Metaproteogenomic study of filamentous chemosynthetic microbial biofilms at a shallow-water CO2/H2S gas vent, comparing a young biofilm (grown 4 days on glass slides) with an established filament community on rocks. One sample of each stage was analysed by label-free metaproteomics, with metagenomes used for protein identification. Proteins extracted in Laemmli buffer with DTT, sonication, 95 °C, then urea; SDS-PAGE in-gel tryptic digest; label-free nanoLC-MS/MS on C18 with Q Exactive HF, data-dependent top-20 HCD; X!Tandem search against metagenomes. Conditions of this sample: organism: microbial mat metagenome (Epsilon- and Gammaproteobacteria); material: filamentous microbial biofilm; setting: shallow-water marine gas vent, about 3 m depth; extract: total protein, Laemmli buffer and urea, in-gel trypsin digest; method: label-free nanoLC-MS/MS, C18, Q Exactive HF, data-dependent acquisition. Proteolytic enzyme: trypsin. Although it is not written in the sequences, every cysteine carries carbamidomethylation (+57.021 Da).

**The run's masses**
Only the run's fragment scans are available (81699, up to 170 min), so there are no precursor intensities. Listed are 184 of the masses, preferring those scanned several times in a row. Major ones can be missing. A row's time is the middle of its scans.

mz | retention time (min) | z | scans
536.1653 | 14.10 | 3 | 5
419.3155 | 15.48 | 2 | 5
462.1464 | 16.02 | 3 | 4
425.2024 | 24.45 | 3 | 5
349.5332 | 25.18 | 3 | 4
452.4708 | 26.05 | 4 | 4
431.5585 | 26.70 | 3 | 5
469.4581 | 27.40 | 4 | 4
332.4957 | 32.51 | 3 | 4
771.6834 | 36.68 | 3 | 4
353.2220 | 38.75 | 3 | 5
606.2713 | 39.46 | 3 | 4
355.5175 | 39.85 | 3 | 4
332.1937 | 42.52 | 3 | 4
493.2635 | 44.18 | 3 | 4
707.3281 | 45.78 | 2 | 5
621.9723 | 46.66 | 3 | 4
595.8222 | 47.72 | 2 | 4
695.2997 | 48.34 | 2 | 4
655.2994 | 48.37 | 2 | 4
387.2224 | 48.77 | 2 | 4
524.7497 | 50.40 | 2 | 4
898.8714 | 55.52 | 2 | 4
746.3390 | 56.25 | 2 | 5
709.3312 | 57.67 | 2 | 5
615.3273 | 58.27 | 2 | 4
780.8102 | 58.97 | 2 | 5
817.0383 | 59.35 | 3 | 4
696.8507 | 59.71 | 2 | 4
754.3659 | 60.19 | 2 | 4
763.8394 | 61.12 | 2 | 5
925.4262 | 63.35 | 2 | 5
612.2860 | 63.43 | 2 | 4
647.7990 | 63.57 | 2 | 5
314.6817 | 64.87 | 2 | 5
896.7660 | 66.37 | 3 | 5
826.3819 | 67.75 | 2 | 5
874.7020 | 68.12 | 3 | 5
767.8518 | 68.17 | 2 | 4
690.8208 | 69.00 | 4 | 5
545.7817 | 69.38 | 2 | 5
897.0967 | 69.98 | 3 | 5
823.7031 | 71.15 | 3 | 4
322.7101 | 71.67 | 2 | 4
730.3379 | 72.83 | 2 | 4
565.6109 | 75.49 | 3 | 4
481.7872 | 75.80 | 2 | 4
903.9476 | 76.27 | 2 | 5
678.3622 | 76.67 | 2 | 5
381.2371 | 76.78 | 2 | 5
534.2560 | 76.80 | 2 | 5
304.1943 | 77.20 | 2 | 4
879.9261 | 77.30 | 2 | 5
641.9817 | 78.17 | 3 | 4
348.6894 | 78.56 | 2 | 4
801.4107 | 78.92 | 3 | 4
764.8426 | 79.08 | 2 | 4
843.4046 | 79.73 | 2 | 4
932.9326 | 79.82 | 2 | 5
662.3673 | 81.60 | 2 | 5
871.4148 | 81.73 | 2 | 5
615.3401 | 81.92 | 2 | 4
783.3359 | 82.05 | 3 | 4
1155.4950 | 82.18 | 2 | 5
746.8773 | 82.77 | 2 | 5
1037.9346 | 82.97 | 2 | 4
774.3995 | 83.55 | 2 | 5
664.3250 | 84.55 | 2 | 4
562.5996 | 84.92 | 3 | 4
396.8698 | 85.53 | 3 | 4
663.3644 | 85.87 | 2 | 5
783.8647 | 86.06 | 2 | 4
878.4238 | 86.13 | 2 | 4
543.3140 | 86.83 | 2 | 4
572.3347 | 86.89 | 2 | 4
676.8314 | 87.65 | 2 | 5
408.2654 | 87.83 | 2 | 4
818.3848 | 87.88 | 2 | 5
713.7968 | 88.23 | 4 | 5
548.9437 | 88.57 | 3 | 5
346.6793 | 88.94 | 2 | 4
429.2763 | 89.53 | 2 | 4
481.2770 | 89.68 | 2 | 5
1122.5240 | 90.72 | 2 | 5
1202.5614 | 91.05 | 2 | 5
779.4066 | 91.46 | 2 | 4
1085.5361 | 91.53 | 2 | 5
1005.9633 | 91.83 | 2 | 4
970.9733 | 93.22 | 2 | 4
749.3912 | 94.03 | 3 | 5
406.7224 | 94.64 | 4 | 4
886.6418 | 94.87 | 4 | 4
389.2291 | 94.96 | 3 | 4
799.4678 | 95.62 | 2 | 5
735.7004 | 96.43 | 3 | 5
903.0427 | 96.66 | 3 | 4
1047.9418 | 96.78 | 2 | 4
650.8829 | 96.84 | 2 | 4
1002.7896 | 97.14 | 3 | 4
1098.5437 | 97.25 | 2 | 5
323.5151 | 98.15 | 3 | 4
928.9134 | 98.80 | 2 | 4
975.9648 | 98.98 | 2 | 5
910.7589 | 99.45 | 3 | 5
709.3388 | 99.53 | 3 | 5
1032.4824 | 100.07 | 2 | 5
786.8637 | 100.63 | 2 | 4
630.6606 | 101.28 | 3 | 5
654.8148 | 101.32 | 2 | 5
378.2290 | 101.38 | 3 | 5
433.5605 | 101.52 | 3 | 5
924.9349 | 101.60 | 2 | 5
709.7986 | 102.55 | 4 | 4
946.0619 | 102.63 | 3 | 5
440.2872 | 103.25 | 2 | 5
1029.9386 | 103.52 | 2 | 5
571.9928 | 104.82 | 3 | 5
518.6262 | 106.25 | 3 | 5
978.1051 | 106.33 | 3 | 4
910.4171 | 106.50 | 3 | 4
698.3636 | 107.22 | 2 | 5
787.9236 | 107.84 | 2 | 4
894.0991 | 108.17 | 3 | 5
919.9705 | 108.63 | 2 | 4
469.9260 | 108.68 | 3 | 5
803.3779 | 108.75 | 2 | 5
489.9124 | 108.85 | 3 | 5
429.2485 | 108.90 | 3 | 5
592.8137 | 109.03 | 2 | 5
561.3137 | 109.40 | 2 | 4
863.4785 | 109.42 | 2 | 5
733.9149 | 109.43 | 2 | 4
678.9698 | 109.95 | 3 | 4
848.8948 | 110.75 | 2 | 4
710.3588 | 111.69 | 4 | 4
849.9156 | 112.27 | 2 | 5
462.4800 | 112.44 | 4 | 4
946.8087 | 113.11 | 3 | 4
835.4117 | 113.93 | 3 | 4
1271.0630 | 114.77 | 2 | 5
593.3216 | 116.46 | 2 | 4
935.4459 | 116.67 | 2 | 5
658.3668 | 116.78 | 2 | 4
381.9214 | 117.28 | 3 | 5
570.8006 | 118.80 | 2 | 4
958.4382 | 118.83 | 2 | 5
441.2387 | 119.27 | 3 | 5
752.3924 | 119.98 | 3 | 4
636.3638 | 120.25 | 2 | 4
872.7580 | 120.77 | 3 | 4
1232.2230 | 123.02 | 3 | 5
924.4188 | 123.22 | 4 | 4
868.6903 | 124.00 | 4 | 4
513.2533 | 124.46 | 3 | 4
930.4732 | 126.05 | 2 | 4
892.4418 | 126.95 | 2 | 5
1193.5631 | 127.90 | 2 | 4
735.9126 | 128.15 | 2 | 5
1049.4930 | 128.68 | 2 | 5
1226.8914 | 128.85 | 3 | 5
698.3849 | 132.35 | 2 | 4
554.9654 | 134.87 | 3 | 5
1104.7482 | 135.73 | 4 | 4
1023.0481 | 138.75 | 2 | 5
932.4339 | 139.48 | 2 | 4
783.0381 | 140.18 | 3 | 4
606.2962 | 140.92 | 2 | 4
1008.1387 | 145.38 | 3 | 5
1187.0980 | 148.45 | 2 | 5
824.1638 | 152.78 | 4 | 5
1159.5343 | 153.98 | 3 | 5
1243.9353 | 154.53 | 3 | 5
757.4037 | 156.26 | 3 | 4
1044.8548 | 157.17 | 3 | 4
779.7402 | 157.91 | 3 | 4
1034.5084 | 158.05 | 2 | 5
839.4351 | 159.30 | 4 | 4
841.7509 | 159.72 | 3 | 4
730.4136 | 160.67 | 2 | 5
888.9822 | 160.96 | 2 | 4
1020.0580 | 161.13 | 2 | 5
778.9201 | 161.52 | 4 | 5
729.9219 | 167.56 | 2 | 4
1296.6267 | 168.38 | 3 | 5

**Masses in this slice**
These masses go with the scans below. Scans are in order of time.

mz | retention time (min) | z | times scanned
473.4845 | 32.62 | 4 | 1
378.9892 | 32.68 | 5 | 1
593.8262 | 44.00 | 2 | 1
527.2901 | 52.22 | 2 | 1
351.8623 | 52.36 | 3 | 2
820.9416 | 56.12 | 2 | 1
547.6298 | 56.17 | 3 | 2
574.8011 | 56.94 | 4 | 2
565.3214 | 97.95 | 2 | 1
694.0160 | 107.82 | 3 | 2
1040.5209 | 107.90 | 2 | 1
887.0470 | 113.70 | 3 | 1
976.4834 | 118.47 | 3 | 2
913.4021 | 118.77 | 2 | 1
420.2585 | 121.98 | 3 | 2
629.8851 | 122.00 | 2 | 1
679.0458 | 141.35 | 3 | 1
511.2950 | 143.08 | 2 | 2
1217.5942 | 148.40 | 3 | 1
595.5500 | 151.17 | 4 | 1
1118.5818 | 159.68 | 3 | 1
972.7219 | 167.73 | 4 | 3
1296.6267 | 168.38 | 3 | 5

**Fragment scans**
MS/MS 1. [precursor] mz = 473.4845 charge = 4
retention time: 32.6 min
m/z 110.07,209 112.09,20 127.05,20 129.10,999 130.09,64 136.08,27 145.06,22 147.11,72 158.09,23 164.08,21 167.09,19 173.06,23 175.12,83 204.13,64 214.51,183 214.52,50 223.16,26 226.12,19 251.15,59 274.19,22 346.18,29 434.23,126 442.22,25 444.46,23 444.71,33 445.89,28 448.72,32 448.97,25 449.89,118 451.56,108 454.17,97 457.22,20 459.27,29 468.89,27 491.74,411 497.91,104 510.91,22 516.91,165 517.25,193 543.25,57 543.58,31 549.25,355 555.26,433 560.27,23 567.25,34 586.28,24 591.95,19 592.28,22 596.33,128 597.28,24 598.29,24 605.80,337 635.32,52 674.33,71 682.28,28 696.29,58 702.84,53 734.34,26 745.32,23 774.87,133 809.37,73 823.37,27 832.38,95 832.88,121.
Leading candidate: VKN[Deamidated]GSGHIDDRDHLGNR
Match confidence: confident, 98%
Competing matches: n/a
Peak annotations: y(1) +R (175.12); y(3) +GN (346.18); y(4) +L (459.27); y(5) +H (596.33); y(7)²⁺ +RD (434.23); y(8)²⁺ +D (491.74); y(9)²⁺ +D (549.25); y(10)²⁺ +I (605.80); y(11)²⁺ +H (674.33); y(11)³⁺ (449.89); y(12)²⁺ +G (702.84); y(12)³⁺ (468.89); y(13)³⁺ +S (497.91); y(14)²⁺ +G (774.87); y(14)³⁺ (516.91); y(15)²⁺ +N[Deamidated] (832.38); y(15)³⁺ (555.26); y(16)⁴⁺ +K (448.72); y(1)-NH3 (158.09); y(10)-NH3²⁺ (597.28); y(15)-H2O²⁺ (823.37); internal GS-H2O (127.05); internal GS (145.06); internal N[Deamidated]G (173.06); internal HI-CO (223.16); internal HI (251.15); imm. H (110.07); imm. R-NH3 (112.09); y(16)⁴⁺+i (448.97); y(14)³⁺+i (517.25); y(15)²⁺+i (832.88)

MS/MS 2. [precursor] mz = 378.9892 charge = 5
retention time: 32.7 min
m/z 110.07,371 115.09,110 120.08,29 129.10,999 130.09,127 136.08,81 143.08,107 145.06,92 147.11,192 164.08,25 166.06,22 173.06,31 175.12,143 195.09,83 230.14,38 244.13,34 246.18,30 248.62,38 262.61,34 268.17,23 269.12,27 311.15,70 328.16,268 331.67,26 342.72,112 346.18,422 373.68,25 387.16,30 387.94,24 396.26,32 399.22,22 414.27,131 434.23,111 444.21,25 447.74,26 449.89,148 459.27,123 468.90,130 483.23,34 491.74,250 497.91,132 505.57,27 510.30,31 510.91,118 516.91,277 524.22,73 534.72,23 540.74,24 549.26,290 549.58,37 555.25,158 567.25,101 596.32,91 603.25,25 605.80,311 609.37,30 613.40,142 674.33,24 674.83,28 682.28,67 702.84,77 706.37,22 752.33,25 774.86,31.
Same neutral mass as scan 1, in a different charge state and at about the same time. Recurring here: scan 1's y(11)²⁺, y(11)³⁺, y(12)²⁺, y(12)³⁺, y(13)³⁺, y(14)²⁺, y(14)³⁺ and y(15)³⁺.
Leading candidate: VKN[Deamidated]GSGHIDDRDHLGNR
Match confidence: fairly confident, 90%
Competing matches: n/a
Peak annotations: y(1) +R (175.12); y(3) +GN (346.18); y(4) +L (459.27); y(4)²⁺ (230.14); y(5) +H (596.32); y(7)²⁺ +RD (434.23); y(8)²⁺ +D (491.74); y(8)³⁺ (328.16); y(9)²⁺ +D (549.26); y(10)²⁺ +I (605.80); y(11)²⁺ +H (674.33); y(11)³⁺ (449.89); y(12)²⁺ +G (702.84); y(12)³⁺ (468.90); y(13)³⁺ +S (497.91); y(14)²⁺ +G (774.86); y(14)³⁺ (516.91); y(15)³⁺ +N[Deamidated] (555.25); b(5)²⁺ (244.13); y(8)-NH3²⁺ (483.23); y(9)-NH3²⁺ (540.74); internal GS (145.06); internal N[Deamidated]G (173.06); internal GH (195.09); internal DDR (387.16); internal DRDH (524.22); imm. H (110.07); y(11)²⁺+i (674.83)

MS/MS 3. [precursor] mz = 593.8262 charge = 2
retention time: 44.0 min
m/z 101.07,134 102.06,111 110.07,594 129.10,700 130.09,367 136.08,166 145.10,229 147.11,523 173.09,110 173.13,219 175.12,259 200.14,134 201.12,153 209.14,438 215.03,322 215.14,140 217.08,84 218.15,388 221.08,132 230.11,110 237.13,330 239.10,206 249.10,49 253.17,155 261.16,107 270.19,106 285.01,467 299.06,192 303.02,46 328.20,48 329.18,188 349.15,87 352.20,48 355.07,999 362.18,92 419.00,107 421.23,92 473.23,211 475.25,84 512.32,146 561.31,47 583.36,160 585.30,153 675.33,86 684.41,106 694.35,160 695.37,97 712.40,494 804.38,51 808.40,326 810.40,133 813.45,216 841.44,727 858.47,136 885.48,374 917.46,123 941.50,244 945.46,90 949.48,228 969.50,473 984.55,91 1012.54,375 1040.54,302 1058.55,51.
Leading candidate: IRIEAEEQAK
Match confidence: confident, 99%
Competing matches: n/a
Peak annotations: y(1) +K (147.11); y(2) +A (218.15); y(4) +EQ (475.25); y(6) +AE (675.33); y(7) +E (804.38); y(8) +I (917.46); b(2) +IR (270.19); b(4) +IE (512.32); b(5) +A (583.36); b(6) +E (712.40); b(7) +E (841.44); b(7)²⁺ (421.23); b(8) +Q (969.50); b(9) +A (1040.54); y(1)-H2O (129.10); y(1)-NH3 (130.09); y(2)-H2O (200.14); y(2)-NH3 (201.12); y(3)-H2O (328.20); y(3)-NH3 (329.18); b(2)-NH3 (253.17); b(6)-NH3 (695.37); a(6) (684.41); a(7) (813.45); a(8) (941.50); a(9) (1012.54); imm. Q (101.07); imm. E (102.06)

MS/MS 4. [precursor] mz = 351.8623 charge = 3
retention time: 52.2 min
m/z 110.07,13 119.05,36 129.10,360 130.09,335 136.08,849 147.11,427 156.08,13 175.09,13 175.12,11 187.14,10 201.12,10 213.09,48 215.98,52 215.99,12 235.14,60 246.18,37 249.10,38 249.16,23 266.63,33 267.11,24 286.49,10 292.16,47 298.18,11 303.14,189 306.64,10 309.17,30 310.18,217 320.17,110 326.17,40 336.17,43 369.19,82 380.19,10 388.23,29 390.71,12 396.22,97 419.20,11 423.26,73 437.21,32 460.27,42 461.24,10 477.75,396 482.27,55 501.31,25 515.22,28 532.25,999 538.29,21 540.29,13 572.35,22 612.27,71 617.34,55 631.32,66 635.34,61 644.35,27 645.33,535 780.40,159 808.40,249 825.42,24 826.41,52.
Leading candidate: VYRPDIYK
Match confidence: confident, 99%
Competing matches: n/a
Peak annotations: y(1) +K (147.11); y(2) +Y (310.18); y(3) +I (423.26); y(4) +D (538.29); y(5) +P (635.34); y(6)²⁺ +R (396.22); y(7)²⁺ +Y (477.75); b(5) (631.32); y(1)-H2O (129.10); y(1)-NH3 (130.09); y(2)-H2O (292.16); a(2) (235.14); internal PD (213.09); internal YR (320.17); internal PDI (326.17); internal RPD (369.19); internal RPDI (482.27); internal YRPD (532.25); imm. Y (136.08)

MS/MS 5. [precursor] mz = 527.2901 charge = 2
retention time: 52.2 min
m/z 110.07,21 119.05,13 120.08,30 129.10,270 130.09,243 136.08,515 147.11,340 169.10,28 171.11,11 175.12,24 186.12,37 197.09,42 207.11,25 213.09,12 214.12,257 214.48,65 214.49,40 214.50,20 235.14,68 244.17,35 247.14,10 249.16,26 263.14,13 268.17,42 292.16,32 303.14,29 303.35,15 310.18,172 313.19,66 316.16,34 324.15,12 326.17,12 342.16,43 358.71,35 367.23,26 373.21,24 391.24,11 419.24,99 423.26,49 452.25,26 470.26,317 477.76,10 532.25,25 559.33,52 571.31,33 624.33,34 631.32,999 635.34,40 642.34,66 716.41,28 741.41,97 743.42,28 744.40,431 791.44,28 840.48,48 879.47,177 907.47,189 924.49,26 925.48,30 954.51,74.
Same neutral mass as scan 4, at another charge and at about the same time. Recurring here: that scan's b(5), y(1), y(2), y(3), y(5) and y(7)²⁺.
Leading candidate: VYRPDIYK
Match confidence: confident, 99%
Competing matches: n/a
Peak annotations: y(1) +K (147.11); y(2) +Y (310.18); y(3) +I (423.26); y(5) +PD (635.34); y(6) +R (791.44); y(7) +Y (954.51); y(7)²⁺ (477.76); b(2) +VY (263.14); b(3) +R (419.24); b(5) +PD (631.32); b(5)²⁺ (316.16); b(6) +I (744.40); b(7) +Y (907.47); y(1)-H2O (129.10); y(1)-NH3 (130.09); y(2)-H2O (292.16); a(2) (235.14); a(3) (391.24); a(6) (716.41); a(7) (879.47); internal PD (213.09); internal PDI (326.17); internal YRPD (532.25); imm. Y (136.08)

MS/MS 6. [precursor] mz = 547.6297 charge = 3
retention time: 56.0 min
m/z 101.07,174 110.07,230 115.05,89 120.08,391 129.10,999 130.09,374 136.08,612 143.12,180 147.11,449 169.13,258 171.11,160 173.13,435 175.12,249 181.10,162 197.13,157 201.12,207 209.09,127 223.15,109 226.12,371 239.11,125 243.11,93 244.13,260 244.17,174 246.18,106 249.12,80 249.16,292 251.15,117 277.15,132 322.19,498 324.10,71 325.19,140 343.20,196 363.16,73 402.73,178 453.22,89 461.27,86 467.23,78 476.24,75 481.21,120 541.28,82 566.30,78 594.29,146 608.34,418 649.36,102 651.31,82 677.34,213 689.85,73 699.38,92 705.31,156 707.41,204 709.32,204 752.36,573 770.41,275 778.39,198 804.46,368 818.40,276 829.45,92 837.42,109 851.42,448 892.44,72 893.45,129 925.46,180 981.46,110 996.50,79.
Leading candidate: GGQTHLDKPVFNTVK
Match confidence: confident, 99%
Competing matches: n/a
Peak annotations: y(1) +K (147.11); y(2) +V (246.18); y(4) +NT (461.27); y(5) +F (608.34); y(6) +V (707.41); y(7) +P (804.46); y(7)²⁺ (402.73); y(11)²⁺ (649.36); b(2) +GG (115.05); b(3) +Q (243.11); b(5) +TH (481.21); b(6) +L (594.29); b(7) +D (709.32); b(8) +K (837.42); y(1)-H2O (129.10); y(1)-NH3 (130.09); b(13)-NH3²⁺ (689.85); a(5) (453.22); a(6) (566.30); internal FNT (363.16); internal THLD (467.23); imm. Q (101.07); imm. H (110.07); imm. F (120.08)

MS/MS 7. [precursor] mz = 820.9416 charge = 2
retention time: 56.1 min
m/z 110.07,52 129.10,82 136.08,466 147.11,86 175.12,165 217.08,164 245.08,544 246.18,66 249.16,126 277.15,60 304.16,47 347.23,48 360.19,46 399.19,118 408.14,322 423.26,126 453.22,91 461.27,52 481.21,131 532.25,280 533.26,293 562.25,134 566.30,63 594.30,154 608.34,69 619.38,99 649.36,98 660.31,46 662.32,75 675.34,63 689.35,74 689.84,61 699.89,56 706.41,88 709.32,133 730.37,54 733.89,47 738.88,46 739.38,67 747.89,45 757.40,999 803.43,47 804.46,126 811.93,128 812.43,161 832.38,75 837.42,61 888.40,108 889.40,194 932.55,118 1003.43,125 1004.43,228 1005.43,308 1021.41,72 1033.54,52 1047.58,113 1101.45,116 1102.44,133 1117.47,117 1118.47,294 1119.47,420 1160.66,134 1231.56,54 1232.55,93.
Same neutral mass as scan 6, in a different charge state and at about the same time. Shared peaks include that scan's b(7), b(8), y(1), y(2), y(4), y(5), y(7) and y(11)²⁺.
Leading candidate: GGQTHLDKPVFNTVK
Match confidence: confident, 99%
Competing matches: n/a
Peak annotations: y(1) +K (147.11); y(2) +V (246.18); y(3) +T (347.23); y(4) +N (461.27); y(5) +F (608.34); y(7) +PV (804.46); y(8) +K (932.55); y(9) +D (1047.58); y(10) +L (1160.66); y(11)²⁺ +H (649.36); y(12)²⁺ +T (699.89); b(5) (481.21); b(6) +L (594.30); b(7) +D (709.32); b(8) +K (837.42); b(10) +PV (1033.54); b(14)²⁺ (747.89); y(1)-H2O (129.10); b(13)-H2O²⁺ (689.35); b(13)-NH3²⁺ (689.84); b(14)-H2O²⁺ (738.88); a(5) (453.22); a(6) (566.30); parent-H2O²⁺ (811.93); parent-NH3²⁺ (812.43); imm. H (110.07); b(14)-H2O²⁺+i (739.38)

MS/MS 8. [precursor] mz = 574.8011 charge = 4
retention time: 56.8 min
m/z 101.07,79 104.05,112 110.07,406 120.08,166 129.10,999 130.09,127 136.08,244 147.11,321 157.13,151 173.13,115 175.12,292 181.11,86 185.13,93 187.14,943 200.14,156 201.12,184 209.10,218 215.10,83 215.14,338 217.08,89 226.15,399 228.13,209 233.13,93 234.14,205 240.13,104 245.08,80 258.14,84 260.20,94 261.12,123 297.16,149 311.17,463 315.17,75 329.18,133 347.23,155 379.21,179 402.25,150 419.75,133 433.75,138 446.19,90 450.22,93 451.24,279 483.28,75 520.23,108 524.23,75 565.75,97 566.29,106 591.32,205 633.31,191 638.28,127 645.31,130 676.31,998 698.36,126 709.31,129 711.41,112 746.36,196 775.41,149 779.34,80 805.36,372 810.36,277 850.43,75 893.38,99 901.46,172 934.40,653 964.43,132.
Leading candidate: HAAVKPYVVTDVDPKPT[Formyl]SESK
Match confidence: leaning, 80%
Competing matches: HAAVKPYVVTDVDPKPTS[Formyl]ESK [doubtful, 5%]
Peak annotations (top candidate): y(1) +K (147.11); y(2) +S (234.14); y(4) +SE (450.22); y(6) +PT[Formyl] (676.31); y(8) +PK (901.46); y(8)²⁺ (451.24); b(2) +HA (209.10); b(4) +AV (379.21); b(8)²⁺ (433.75); b(9)²⁺ +V (483.28); b(11)²⁺ +TD (591.32); b(13)²⁺ +VD (698.36); y(1)-H2O (129.10); y(1)-NH3 (130.09); a(2) (181.11); imm. H (110.07); imm. Y (136.08)

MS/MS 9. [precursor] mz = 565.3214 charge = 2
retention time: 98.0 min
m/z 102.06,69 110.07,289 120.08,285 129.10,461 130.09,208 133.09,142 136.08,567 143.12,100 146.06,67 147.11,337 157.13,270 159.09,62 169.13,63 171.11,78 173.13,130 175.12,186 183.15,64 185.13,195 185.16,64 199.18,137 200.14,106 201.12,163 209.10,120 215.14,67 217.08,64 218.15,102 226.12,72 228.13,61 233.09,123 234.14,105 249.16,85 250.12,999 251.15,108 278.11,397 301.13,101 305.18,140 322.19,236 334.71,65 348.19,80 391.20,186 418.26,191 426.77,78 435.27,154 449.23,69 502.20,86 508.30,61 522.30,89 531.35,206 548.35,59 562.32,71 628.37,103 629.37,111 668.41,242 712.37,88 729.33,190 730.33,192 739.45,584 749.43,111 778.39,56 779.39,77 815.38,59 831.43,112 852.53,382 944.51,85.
Leading candidate: NYIAHILSAK
Match confidence: confident, 99%
Competing matches: n/a
Peak annotations: y(1) +K (147.11); y(2) +A (218.15); y(3) +S (305.18); y(4) +L (418.26); y(5) +I (531.35); y(6) +H (668.41); y(6)²⁺ (334.71); y(7) +A (739.45); y(8) +I (852.53); y(8)²⁺ (426.77); y(9)²⁺ +Y (508.30); b(2) +NY (278.11); b(3) +I (391.20); b(6) +AHI (712.37); y(1)-H2O (129.10); y(1)-NH3 (130.09); y(2)-H2O (200.14); y(2)-NH3 (201.12); a(2) (250.12); internal IA-CO (157.13); internal IA (185.13); internal AH (209.10); internal HI (251.15); internal IAH (322.19); internal IAHI (435.27); imm. H (110.07); imm. Y (136.08)

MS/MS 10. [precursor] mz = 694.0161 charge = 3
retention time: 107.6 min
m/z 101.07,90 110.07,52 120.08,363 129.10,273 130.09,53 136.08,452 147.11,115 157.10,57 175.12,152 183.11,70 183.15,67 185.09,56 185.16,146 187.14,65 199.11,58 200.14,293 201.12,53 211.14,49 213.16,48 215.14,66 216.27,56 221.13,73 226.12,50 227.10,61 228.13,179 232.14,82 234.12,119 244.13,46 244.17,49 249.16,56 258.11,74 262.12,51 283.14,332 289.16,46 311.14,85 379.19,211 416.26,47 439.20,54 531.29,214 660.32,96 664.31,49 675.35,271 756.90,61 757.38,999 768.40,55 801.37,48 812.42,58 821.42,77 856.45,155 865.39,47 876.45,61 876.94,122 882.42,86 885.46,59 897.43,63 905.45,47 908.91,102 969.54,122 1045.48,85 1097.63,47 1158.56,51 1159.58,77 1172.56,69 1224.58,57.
Leading candidate: YFQEGTAADKLVPEGIEGR
Match confidence: confident, 99%
Competing matches: n/a
Peak annotations: y(1) +R (175.12); y(2) +G (232.14); y(5) +GIE (531.29); y(6) +E (660.32); y(7) +P (757.38); y(7)²⁺ (379.19); y(8) +V (856.45); y(9) +L (969.54); y(10) +K (1097.63); y(15)²⁺ (756.90); y(16)²⁺ +E (821.42); y(17)²⁺ +Q (885.46); b(2) +YF (311.14); b(3) +Q (439.20); b(11) (1224.58); y(16)-H2O²⁺ (812.42); y(17)-H2O²⁺ (876.45); y(17)-NH3²⁺ (876.94); a(2) (283.14); internal LV-CO (185.16); internal PE-CO (199.11); internal LV (213.16); internal PE (227.10); internal DK (244.13); internal QE (258.11); imm. Q (101.07); imm. F (120.08); imm. Y (136.08)

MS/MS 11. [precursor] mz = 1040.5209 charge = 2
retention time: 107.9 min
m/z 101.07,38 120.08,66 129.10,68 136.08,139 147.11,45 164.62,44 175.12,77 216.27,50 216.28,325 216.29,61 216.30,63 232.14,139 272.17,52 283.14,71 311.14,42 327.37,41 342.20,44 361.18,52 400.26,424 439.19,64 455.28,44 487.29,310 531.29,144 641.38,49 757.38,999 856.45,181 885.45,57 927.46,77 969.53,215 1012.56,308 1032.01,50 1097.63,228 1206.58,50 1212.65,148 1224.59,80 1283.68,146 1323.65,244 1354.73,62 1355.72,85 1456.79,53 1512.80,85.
Same neutral mass as scan 10, at another charge and at about the same time. Shared peaks include that scan's y(1), y(2), y(5), y(7), y(8), y(9), y(10) and y(17)²⁺.
Leading candidate: YFQEGTAADKLVPEGIEGR
Match confidence: confident, 99%
Competing matches: n/a
Peak annotations: y(1) +R (175.12); y(2) +G (232.14); y(3) +E (361.18); y(5) +GI (531.29); y(7) +PE (757.38); y(8) +V (856.45); y(9) +L (969.53); y(10) +K (1097.63); y(11) +D (1212.65); y(12) +A (1283.68); y(13) +A (1354.73); y(15) +GT (1512.80); y(17)²⁺ +QE (885.45); b(2) +YF (311.14); b(3) +Q (439.19); b(11) (1224.59); b(12) +V (1323.65); b(11)-H2O (1206.58); a(2) (283.14); parent-NH3²⁺ (1032.01); imm. Q (101.07); imm. F (120.08); imm. Y (136.08)

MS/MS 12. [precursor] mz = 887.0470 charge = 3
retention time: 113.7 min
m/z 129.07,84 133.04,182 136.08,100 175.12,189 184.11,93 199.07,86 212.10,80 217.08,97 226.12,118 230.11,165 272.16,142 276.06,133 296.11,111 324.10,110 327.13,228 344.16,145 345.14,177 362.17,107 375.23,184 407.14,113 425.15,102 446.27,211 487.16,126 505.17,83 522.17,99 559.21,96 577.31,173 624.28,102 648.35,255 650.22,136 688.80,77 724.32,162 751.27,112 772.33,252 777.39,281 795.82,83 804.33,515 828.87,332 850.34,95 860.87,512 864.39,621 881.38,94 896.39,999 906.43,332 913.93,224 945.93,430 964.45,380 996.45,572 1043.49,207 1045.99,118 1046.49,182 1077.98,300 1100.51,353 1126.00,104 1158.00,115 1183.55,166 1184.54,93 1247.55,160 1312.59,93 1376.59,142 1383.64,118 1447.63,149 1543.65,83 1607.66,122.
Leading candidate: AGTS[Formyl]CYTVALCAEM[Oxidation]GHEEAMASIR
Match confidence: fairly confident, 90%
Competing matches: n/a
Peak annotations: y(1) +R (175.12); y(3) +SI (375.23); y(4) +A (446.27); y(5) +M (577.31); y(6) +A (648.35); y(7) +E (777.39); y(8) +E (906.43); y(9) +H (1043.49); y(10) +G (1100.51); y(11) +M[Oxidation] (1247.55); y(11)²⁺ (624.28); y(12) +E (1376.59); y(12)²⁺ (688.80); y(13) +A (1447.63); y(13)²⁺ (724.32); y(14) +C (1607.66); y(14)²⁺ (804.33); y(15)²⁺ +L (860.87); y(16)²⁺ +A (896.39); y(17)²⁺ +V (945.93); y(18)²⁺ +T (996.45); y(19)²⁺ +Y (1077.98); y(20)²⁺ +C (1158.00); b(2) +AG (129.07); b(3) +T (230.11); b(4) +S[Formyl] (345.14); b(5) +C (505.17); y(11)-CH4SO (1183.55); y(12)-CH4SO (1312.59); y(13)-CH4SO (1383.64); y(14)-CH4SO (1543.65); y(14)-CH4SO²⁺ (772.33); y(14)-NH3²⁺ (795.82); y(15)-CH4SO²⁺ (828.87); y(16)-CH4SO²⁺ (864.39); y(17)-CH4SO²⁺ (913.93); y(18)-CH4SO²⁺ (964.45); y(19)-CH4SO²⁺ (1045.99); y(20)-CH4SO²⁺ (1126.00); b(3)-H2O (212.10); b(4)-H2O (327.13); b(5)-H2O (487.16); b(6)-H2O (650.22); b(7)-H2O (751.27); b(8)-H2O (850.34); parent-NH3³⁺ (881.38); internal TS[Formyl]-H2O (199.07); internal TS[Formyl] (217.08); internal TVA (272.16); internal S[Formyl]C (276.06); internal CY-CO (296.11); internal CY (324.10); internal CYT-H2O (407.14); internal CYT (425.15); imm. C(cam) (133.04); imm. Y (136.08); y(19)-CH4SO²⁺+i (1046.49)

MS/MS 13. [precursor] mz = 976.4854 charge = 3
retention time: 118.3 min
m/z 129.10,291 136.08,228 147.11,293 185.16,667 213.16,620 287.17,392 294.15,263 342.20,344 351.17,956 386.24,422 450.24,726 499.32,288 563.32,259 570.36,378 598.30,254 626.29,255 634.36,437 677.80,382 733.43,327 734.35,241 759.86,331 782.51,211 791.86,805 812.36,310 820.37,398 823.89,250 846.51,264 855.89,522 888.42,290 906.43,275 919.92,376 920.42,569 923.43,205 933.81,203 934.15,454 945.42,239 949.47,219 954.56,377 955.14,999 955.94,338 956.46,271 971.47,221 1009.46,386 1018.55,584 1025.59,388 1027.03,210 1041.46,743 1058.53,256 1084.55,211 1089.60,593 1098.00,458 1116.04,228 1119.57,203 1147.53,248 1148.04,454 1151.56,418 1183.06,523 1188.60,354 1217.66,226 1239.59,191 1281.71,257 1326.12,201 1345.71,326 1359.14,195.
Leading candidate: IVEMHANQRN[Deamidated]ELDSAQAGDIVAVLGM[Oxidation]K isolated at M+1
Match confidence: leaning, 65%
Competing matches: IVEMHAN[Deamidated]QRNELDSAQAGDIVAVLGM[Oxidation]K isolated at M+1 [doubtful, 15%]; IVEMHANQ[Deamidated]RNELDSAQAGDIVAVLGM[Oxidation]K isolated at M+1 [doubtful, 5%]
Peak annotations (top candidate): y(1) +K (147.11); y(2) +M[Oxidation] (294.15); y(3) +G (351.17); y(5) +VL (563.32); y(6) +A (634.36); y(7) +V (733.43); y(8) +I (846.51); y(10) +GD (1018.55); y(11) +A (1089.60); y(12) +Q (1217.66); b(2) +IV (213.16); b(3) +E (342.20); b(8) (923.43); y(1)-H2O (129.10); y(3)-CH4SO (287.17); y(5)-CH4SO (499.32); y(6)-CH4SO (570.36); y(8)-CH4SO (782.51); y(10)-CH4SO (954.56); a(2) (185.16)

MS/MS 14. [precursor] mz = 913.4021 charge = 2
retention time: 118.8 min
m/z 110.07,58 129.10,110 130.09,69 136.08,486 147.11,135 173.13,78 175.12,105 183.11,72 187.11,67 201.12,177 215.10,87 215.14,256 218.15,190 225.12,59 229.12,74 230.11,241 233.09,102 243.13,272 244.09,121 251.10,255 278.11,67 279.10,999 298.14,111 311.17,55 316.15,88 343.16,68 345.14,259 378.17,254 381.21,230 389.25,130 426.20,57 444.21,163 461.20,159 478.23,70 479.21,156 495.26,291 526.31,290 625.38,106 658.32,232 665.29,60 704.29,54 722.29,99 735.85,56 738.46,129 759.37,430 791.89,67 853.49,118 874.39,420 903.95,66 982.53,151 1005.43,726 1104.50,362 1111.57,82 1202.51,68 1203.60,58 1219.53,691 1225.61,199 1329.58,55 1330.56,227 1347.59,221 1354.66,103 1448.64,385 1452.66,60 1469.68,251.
Leading candidate: YDVSQEVMDTYNYAK
Match confidence: confident, 99%
Competing matches: n/a
Peak annotations: y(1) +K (147.11); y(2) +A (218.15); y(3) +Y (381.21); y(4) +N (495.26); y(5) +Y (658.32); y(6) +T (759.37); y(7) +D (874.39); y(8) +M (1005.43); y(9) +V (1104.50); y(12) +SQE (1448.64); b(2) +YD (279.10); b(3) +V (378.17); b(6) +SQE (722.29); y(1)-H2O (129.10); y(1)-NH3 (130.09); y(2)-NH3 (201.12); y(4)-NH3 (478.23); b(6)-H2O (704.29); a(2) (251.10); internal VS (187.11); internal DV (215.10); internal EV (229.12); internal YN (278.11); internal SQE (345.14); internal VSQE (444.21); imm. Y (136.08)

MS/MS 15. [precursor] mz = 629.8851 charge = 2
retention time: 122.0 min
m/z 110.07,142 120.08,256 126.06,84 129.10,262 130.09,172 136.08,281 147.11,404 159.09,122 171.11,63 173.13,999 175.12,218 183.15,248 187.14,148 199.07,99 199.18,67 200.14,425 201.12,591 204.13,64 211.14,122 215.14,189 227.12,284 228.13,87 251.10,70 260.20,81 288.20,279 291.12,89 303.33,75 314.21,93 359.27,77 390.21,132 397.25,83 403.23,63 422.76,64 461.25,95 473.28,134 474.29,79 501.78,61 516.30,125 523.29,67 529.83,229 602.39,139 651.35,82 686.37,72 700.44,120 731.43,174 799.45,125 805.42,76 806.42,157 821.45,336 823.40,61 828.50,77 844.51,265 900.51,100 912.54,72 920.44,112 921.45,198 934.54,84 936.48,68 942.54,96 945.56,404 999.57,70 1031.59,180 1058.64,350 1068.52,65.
Leading candidate: SIITLEKDVLK
Match confidence: confident, 99%
Competing matches: n/a
Peak annotations: y(1) +K (147.11); y(2) +L (260.20); y(3) +V (359.27); y(4) +D (474.29); y(5) +K (602.39); y(6) +E (731.43); y(7) +L (844.51); y(7)²⁺ (422.76); y(8) +T (945.56); y(8)²⁺ (473.28); y(9) +I (1058.64); y(9)²⁺ (529.83); b(2) +SI (201.12); b(3) +I (314.21); b(8) (900.51); b(9) +V (999.57); y(1)-H2O (129.10); y(1)-NH3 (130.09); b(4)-H2O (397.25); a(2) (173.13); internal IT-CO (187.14); internal IT (215.14)

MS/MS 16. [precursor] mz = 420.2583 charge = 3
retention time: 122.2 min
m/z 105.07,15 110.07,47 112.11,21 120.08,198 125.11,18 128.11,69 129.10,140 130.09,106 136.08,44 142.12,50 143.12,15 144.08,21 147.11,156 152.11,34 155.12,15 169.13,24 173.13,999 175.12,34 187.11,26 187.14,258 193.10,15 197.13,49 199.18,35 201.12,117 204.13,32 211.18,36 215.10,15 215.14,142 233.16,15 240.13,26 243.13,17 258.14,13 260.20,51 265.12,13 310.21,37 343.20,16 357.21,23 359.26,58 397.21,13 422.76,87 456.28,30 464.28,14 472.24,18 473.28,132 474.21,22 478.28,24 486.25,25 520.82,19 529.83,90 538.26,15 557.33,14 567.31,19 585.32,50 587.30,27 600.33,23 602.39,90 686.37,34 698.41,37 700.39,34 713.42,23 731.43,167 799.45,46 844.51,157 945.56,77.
Same neutral mass as scan 15, in a different charge state and at about the same time. Recurring here: that scan's y(3), y(5), y(6), y(7), y(7)²⁺, y(8), y(8)²⁺ and y(9)²⁺.
Leading candidate: SIITLEKDVLK
Match confidence: confident, 99%
Competing matches: n/a
Peak annotations: y(1) +K (147.11); y(2) +L (260.20); y(3) +V (359.26); y(5) +KD (602.39); y(6) +E (731.43); y(7) +L (844.51); y(7)²⁺ (422.76); y(8) +T (945.56); y(8)²⁺ (473.28); y(9)²⁺ +I (529.83); b(2) +SI (201.12); y(1)-H2O (129.10); y(1)-NH3 (130.09); y(4)-H2O (456.28); y(6)-H2O (713.42); y(6)-H2O²⁺ (357.21); y(8)-H2O²⁺ (464.28); y(9)-H2O²⁺ (520.82); a(2) (173.13); internal DV-CO (187.11); internal IT-CO (187.14); internal IT-H2O (197.13); internal DV (215.10); internal IT (215.14); internal EK-H2O (240.13); internal LE (243.13); internal EK (258.14); internal KDV (343.20); internal EKDV (472.24); internal LEKD (486.25)

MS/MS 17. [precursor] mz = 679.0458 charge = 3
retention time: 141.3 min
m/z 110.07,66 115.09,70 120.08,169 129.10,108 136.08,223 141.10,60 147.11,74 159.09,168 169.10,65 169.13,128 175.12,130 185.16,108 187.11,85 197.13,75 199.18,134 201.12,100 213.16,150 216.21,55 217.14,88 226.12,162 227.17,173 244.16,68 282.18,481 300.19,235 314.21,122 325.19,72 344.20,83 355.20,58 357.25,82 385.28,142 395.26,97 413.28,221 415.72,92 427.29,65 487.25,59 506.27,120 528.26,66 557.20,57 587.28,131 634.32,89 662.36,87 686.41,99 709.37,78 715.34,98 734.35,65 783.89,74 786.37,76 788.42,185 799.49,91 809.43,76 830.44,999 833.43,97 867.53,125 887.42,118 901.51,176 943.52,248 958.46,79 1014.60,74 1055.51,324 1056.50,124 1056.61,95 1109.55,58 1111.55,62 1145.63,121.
Leading candidate: KIDILIGNIPATAYETFR
Match confidence: fairly confident, 90%
Competing matches: n/a
Peak annotations: y(1) +R (175.12); y(5) (715.34); y(6) +A (786.37); y(7) +T (887.42); y(8) +A (958.46); y(9) +P (1055.51); y(9)²⁺ (528.26); b(8) (867.53); imm. F (120.08); imm. Y (136.08)

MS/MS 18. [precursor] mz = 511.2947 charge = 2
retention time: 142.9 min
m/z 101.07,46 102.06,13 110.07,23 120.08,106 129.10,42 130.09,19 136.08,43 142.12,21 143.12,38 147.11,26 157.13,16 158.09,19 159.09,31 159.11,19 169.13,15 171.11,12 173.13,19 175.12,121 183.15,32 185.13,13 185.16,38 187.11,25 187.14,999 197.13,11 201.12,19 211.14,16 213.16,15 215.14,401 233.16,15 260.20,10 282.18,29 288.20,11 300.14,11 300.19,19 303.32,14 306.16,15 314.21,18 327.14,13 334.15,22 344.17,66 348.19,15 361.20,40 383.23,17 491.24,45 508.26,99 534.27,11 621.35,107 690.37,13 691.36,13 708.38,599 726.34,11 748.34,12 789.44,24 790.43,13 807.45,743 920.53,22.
Leading candidate: TLVSLFWR
Match confidence: confident, 99%
Competing matches: n/a
Peak annotations: y(1) +R (175.12); y(2) +W (361.20); y(3) +F (508.26); y(4) +L (621.35); y(5) +S (708.38); y(6) +V (807.45); y(7) +L (920.53); b(2) +TL (215.14); b(3) +V (314.21); y(1)-NH3 (158.09); y(2)-NH3 (344.17); y(3)-NH3 (491.24); y(5)-H2O (690.37); y(5)-NH3 (691.36); y(6)-H2O (789.44); y(6)-NH3 (790.43); b(2)-H2O (197.13); b(4)-H2O (383.23); a(2) (187.14); internal VS-CO (159.11); internal SL-CO (173.13); internal LV-CO (185.16); internal VS (187.11); internal SL (201.12); internal LV (213.16); internal LVS-H2O (282.18); internal LVS (300.19); internal FW-CO (306.16); internal FW (334.15); internal SLF (348.19); internal SLFW (534.27); imm. F (120.08); imm. W (159.09)

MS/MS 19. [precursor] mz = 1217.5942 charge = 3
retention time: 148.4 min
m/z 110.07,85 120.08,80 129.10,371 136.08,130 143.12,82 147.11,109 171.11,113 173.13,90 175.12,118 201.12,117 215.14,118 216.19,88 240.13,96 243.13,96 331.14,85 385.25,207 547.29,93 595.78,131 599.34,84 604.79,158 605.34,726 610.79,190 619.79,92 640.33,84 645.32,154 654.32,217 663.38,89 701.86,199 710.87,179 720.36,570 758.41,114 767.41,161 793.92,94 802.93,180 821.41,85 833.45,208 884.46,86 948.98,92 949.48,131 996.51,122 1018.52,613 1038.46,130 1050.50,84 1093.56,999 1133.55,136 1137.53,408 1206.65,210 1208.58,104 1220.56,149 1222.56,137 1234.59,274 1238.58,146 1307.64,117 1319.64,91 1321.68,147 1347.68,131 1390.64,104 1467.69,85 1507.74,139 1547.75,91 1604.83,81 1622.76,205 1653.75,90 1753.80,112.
Leading candidate: ELKLDDLDDHVILAYEM[Oxidation]NGEDLPYLN[Deamidated]GYPLR
Match confidence: leaning, 80%
Competing matches: ELKLDDLDDHIVLAYEM[Oxidation]NGEDLPYLN[Deamidated]GYPLR [doubtful, 5%]
Peak annotations (top candidate): y(1) +R (175.12); y(3) +PL (385.25); y(5) +GY (605.34); y(6) +N[Deamidated] (720.36); y(7) +L (833.45); y(8) +Y (996.51); y(9) +P (1093.56); y(9)²⁺ (547.29); y(10) +L (1206.65); y(11) +D (1321.68); y(13) +GE (1507.74); b(2) +EL (243.13); b(5) +KLD (599.34); a(2) (215.14); imm. H (110.07); imm. Y (136.08)

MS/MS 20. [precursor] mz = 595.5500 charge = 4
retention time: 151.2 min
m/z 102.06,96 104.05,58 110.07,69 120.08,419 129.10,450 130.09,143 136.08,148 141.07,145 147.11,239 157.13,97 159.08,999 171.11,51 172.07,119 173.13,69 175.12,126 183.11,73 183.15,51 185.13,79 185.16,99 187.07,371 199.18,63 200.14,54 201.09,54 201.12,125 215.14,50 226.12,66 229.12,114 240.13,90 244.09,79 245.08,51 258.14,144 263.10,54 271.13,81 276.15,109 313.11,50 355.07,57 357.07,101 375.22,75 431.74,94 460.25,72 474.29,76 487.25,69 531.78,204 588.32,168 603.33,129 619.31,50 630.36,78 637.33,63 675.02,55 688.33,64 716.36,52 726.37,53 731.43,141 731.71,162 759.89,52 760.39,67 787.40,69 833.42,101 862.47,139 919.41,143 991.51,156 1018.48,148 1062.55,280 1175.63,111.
Leading candidate: DAGNLDKFDEVIAEMKEVVEK
Match confidence: confident, 99%
Competing matches: n/a
Peak annotations: y(1) +K (147.11); y(2) +E (276.15); y(3) +V (375.22); y(4) +V (474.29); y(5) +E (603.33); y(6) +K (731.43); y(7) +M (862.47); y(7)²⁺ (431.74); y(8) +E (991.51); y(9) +A (1062.55); y(9)²⁺ (531.78); y(10) +I (1175.63); y(10)²⁺ (588.32); y(13)²⁺ +DEV (759.89); y(14)²⁺ +F (833.42); y(19)³⁺ (731.71); b(2) +DA (187.07); b(3) +G (244.09); y(1)-H2O (129.10); y(1)-NH3 (130.09); y(2)-H2O (258.14); y(8)-H2O²⁺ (487.25); a(2) (159.08); internal IA-CO (157.13); internal GN (172.07); internal IA (185.13); internal AE (201.09); internal LD-CO (201.12); internal LD (229.12); internal DE (245.08); internal FD (263.10); imm. E (102.06); imm. M (104.05); imm. F (120.08); y(13)²⁺+i (760.39)

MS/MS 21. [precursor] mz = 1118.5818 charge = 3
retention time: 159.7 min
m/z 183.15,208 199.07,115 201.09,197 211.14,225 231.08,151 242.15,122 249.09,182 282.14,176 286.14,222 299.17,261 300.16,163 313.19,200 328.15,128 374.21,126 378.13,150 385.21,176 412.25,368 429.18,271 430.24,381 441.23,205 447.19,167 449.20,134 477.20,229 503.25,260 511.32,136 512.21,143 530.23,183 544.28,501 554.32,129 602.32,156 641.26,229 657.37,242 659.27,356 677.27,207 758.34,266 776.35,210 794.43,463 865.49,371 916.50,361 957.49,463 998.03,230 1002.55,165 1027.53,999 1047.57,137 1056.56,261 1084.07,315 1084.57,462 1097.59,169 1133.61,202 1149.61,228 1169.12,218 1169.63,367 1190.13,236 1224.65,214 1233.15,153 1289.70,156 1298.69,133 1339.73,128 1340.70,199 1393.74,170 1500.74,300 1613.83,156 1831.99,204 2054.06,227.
Leading candidate: EAVM[Oxidation]TEVIKAVIPSELLS[Formyl]DDIVYHINPTGR
Match confidence: tentative, 55%
Competing matches: EAVM[Oxidation]TEVIKAVIPS[Formyl]ELLSDDIVYHINPTGR [doubtful, 25%]
Peak annotations (top candidate): y(4) (430.24); y(5) +N (544.28); y(6) +I (657.37); y(7) +H (794.43); y(8) +Y (957.49); y(9) +V (1056.56); y(10) +I (1169.63); y(21)²⁺ (1169.12); y(22)²⁺ +K (1233.15); y(23)²⁺ +I (1289.70); b(2) +EA (201.09); b(3) +V (300.16); b(4) +M[Oxidation] (447.19); b(6) +TE (677.27); b(7) +V (776.35); b(15) (1613.83); y(22)-NH3²⁺ (1224.65); b(3)-H2O (282.14); b(4)-H2O (429.18); b(5)-H2O (530.23); b(6)-H2O (659.27); b(7)-H2O (758.34); b(22)-H2O²⁺ (1190.13); internal IP-CO (183.15); internal IP (211.14); internal M[Oxidation]T-H2O (231.08); internal M[Oxidation]T (249.09); internal M[Oxidation]TE (378.13); internal VM[Oxidation]TE (477.20)

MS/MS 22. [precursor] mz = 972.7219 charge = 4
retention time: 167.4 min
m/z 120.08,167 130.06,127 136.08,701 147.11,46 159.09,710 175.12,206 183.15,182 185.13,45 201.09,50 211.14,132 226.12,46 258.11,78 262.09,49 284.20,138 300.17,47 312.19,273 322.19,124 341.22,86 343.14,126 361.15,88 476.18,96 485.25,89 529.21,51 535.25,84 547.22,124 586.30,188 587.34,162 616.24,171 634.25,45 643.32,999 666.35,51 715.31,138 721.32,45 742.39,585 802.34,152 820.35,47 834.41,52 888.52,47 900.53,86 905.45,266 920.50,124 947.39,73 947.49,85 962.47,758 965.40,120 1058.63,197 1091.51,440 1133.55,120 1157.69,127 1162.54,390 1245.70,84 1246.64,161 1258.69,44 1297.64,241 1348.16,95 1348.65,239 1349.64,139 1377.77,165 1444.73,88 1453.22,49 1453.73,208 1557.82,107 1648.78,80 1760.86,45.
Leading candidate: CTVDASVSYPITPQSEAAHLIGELWAEGYVGTYFR
Match confidence: confident, 99%
Competing matches: n/a
Peak annotations: y(1) +R (175.12); y(2) +F (322.19); y(3) +Y (485.25); y(4) +T (586.30); y(5) +G (643.32); y(6) +V (742.39); y(7) +Y (905.45); y(8) +G (962.47); y(9) +E (1091.51); y(10) +A (1162.54); y(15) (1760.86); y(23)²⁺ (1297.64); y(24)²⁺ +T (1348.16); y(26)²⁺ +PI (1453.22); b(2) +CT (262.09); b(3) +V (361.15); b(4) +D (476.18); b(5) +A (547.22); b(6) +S (634.25); b(8) +VS (820.35); b(3)-H2O (343.14); b(5)-H2O (529.21); b(6)-H2O (616.24); b(7)-H2O (715.31); b(8)-H2O (802.34); b(9)-H2O (965.40); internal PI-CO (183.15); internal EA (201.09); internal PI (211.14); internal PQ (226.12); internal AEG (258.11); internal LIG (284.20); internal LW (300.17); internal PIT (312.19); imm. F (120.08); imm. Y (136.08); imm. W (159.09); y(24)²⁺+i (1348.65)

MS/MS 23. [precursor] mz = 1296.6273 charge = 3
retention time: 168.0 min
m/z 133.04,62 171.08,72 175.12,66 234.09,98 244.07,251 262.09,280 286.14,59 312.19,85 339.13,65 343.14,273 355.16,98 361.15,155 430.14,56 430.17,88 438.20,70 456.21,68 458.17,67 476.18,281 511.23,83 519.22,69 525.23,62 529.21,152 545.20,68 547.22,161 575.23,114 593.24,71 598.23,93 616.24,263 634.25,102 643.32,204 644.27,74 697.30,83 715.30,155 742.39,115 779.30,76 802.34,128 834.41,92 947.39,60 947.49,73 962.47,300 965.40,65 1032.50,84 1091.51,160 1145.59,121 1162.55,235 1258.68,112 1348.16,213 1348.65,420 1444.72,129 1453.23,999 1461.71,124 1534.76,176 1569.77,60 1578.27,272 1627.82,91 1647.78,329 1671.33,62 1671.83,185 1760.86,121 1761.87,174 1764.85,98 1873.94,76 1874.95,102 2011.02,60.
The same neutral mass as scan 22, in a different charge state. The peaks in common include scan 22's y(5), y(6), y(8), y(9), y(10), y(15), y(24)²⁺ and y(26)²⁺.
Leading candidate: CTVDASVSYPITPQSEAAHLIGELWAEGYVGTYFR
Match confidence: confident, 99%
Competing matches: n/a
Peak annotations: y(1) +R (175.12); y(5) (643.32); y(6) +V (742.39); y(8) +GY (962.47); y(9) +E (1091.51); y(10) +A (1162.55); y(12) +LW (1461.71); y(14) +GE (1647.78); y(15) +I (1760.86); y(16) +L (1873.94); y(17) +H (2011.02); y(24)²⁺ (1348.16); y(26)²⁺ +PI (1453.23); y(27)²⁺ +Y (1534.76); y(28)²⁺ +S (1578.27); y(29)²⁺ +V (1627.82); y(30)²⁺ +S (1671.33); b(2) +CT (262.09); b(3) +V (361.15); b(4) +D (476.18); b(5) +A (547.22); b(6) +S (634.25); y(26)-NH3²⁺ (1444.72); y(28)-NH3²⁺ (1569.77); b(2)-H2O (244.07); b(3)-H2O (343.14); b(4)-H2O (458.17); b(5)-H2O (529.21); b(6)-H2O (616.24); b(7)-H2O (715.30); b(8)-H2O (802.34); b(9)-H2O (965.40); a(1) (133.04); a(2) (234.09); a(5) (519.22); internal VDA (286.14); internal PIT (312.19); y(30)²⁺+i (1671.83); y(15)+i (1761.87); y(16)+i (1874.95)

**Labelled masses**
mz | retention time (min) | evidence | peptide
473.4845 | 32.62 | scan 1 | VKN[Deamidated]GSGHIDDRDHLGNR
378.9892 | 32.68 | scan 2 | VKN[Deamidated]GSGHIDDRDHLGNR
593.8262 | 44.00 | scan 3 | IRIEAEEQAK
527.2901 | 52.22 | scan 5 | VYRPDIYK
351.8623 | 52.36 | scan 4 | VYRPDIYK
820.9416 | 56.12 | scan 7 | GGQTHLDKPVFNTVK
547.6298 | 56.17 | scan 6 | GGQTHLDKPVFNTVK
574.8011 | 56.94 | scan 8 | HAAVKPYVVTDVDPKPT[Formyl]SESK (site uncertain)
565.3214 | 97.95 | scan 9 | NYIAHILSAK
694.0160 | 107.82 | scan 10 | YFQEGTAADKLVPEGIEGR
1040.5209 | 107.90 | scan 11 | YFQEGTAADKLVPEGIEGR
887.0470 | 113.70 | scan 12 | AGTS[Formyl]CYTVALCAEM[Oxidation]GHEEAMASIR
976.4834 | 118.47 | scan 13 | IVEMHANQRN[Deamidated]ELDSAQAGDIVAVLGM[Oxidation]K isolated at M+1 (uncertain)
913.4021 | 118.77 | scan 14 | YDVSQEVMDTYNYAK
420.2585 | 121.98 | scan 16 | SIITLEKDVLK
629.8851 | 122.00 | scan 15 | SIITLEKDVLK
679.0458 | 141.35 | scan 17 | KIDILIGNIPATAYETFR
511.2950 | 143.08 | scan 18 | TLVSLFWR
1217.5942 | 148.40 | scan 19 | ELKLDDLDDHVILAYEM[Oxidation]NGEDLPYLN[Deamidated]GYPLR (uncertain)
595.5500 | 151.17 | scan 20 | DAGNLDKFDEVIAEMKEVVEK
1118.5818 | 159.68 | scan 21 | EAVM[Oxidation]TEVIKAVIPSELLS[Formyl]DDIVYHINPTGR (uncertain)
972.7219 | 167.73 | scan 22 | CTVDASVSYPITPQSEAAHLIGELWAEGYVGTYFR
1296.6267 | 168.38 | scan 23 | CTVDASVSYPITPQSEAAHLIGELWAEGYVGTYFR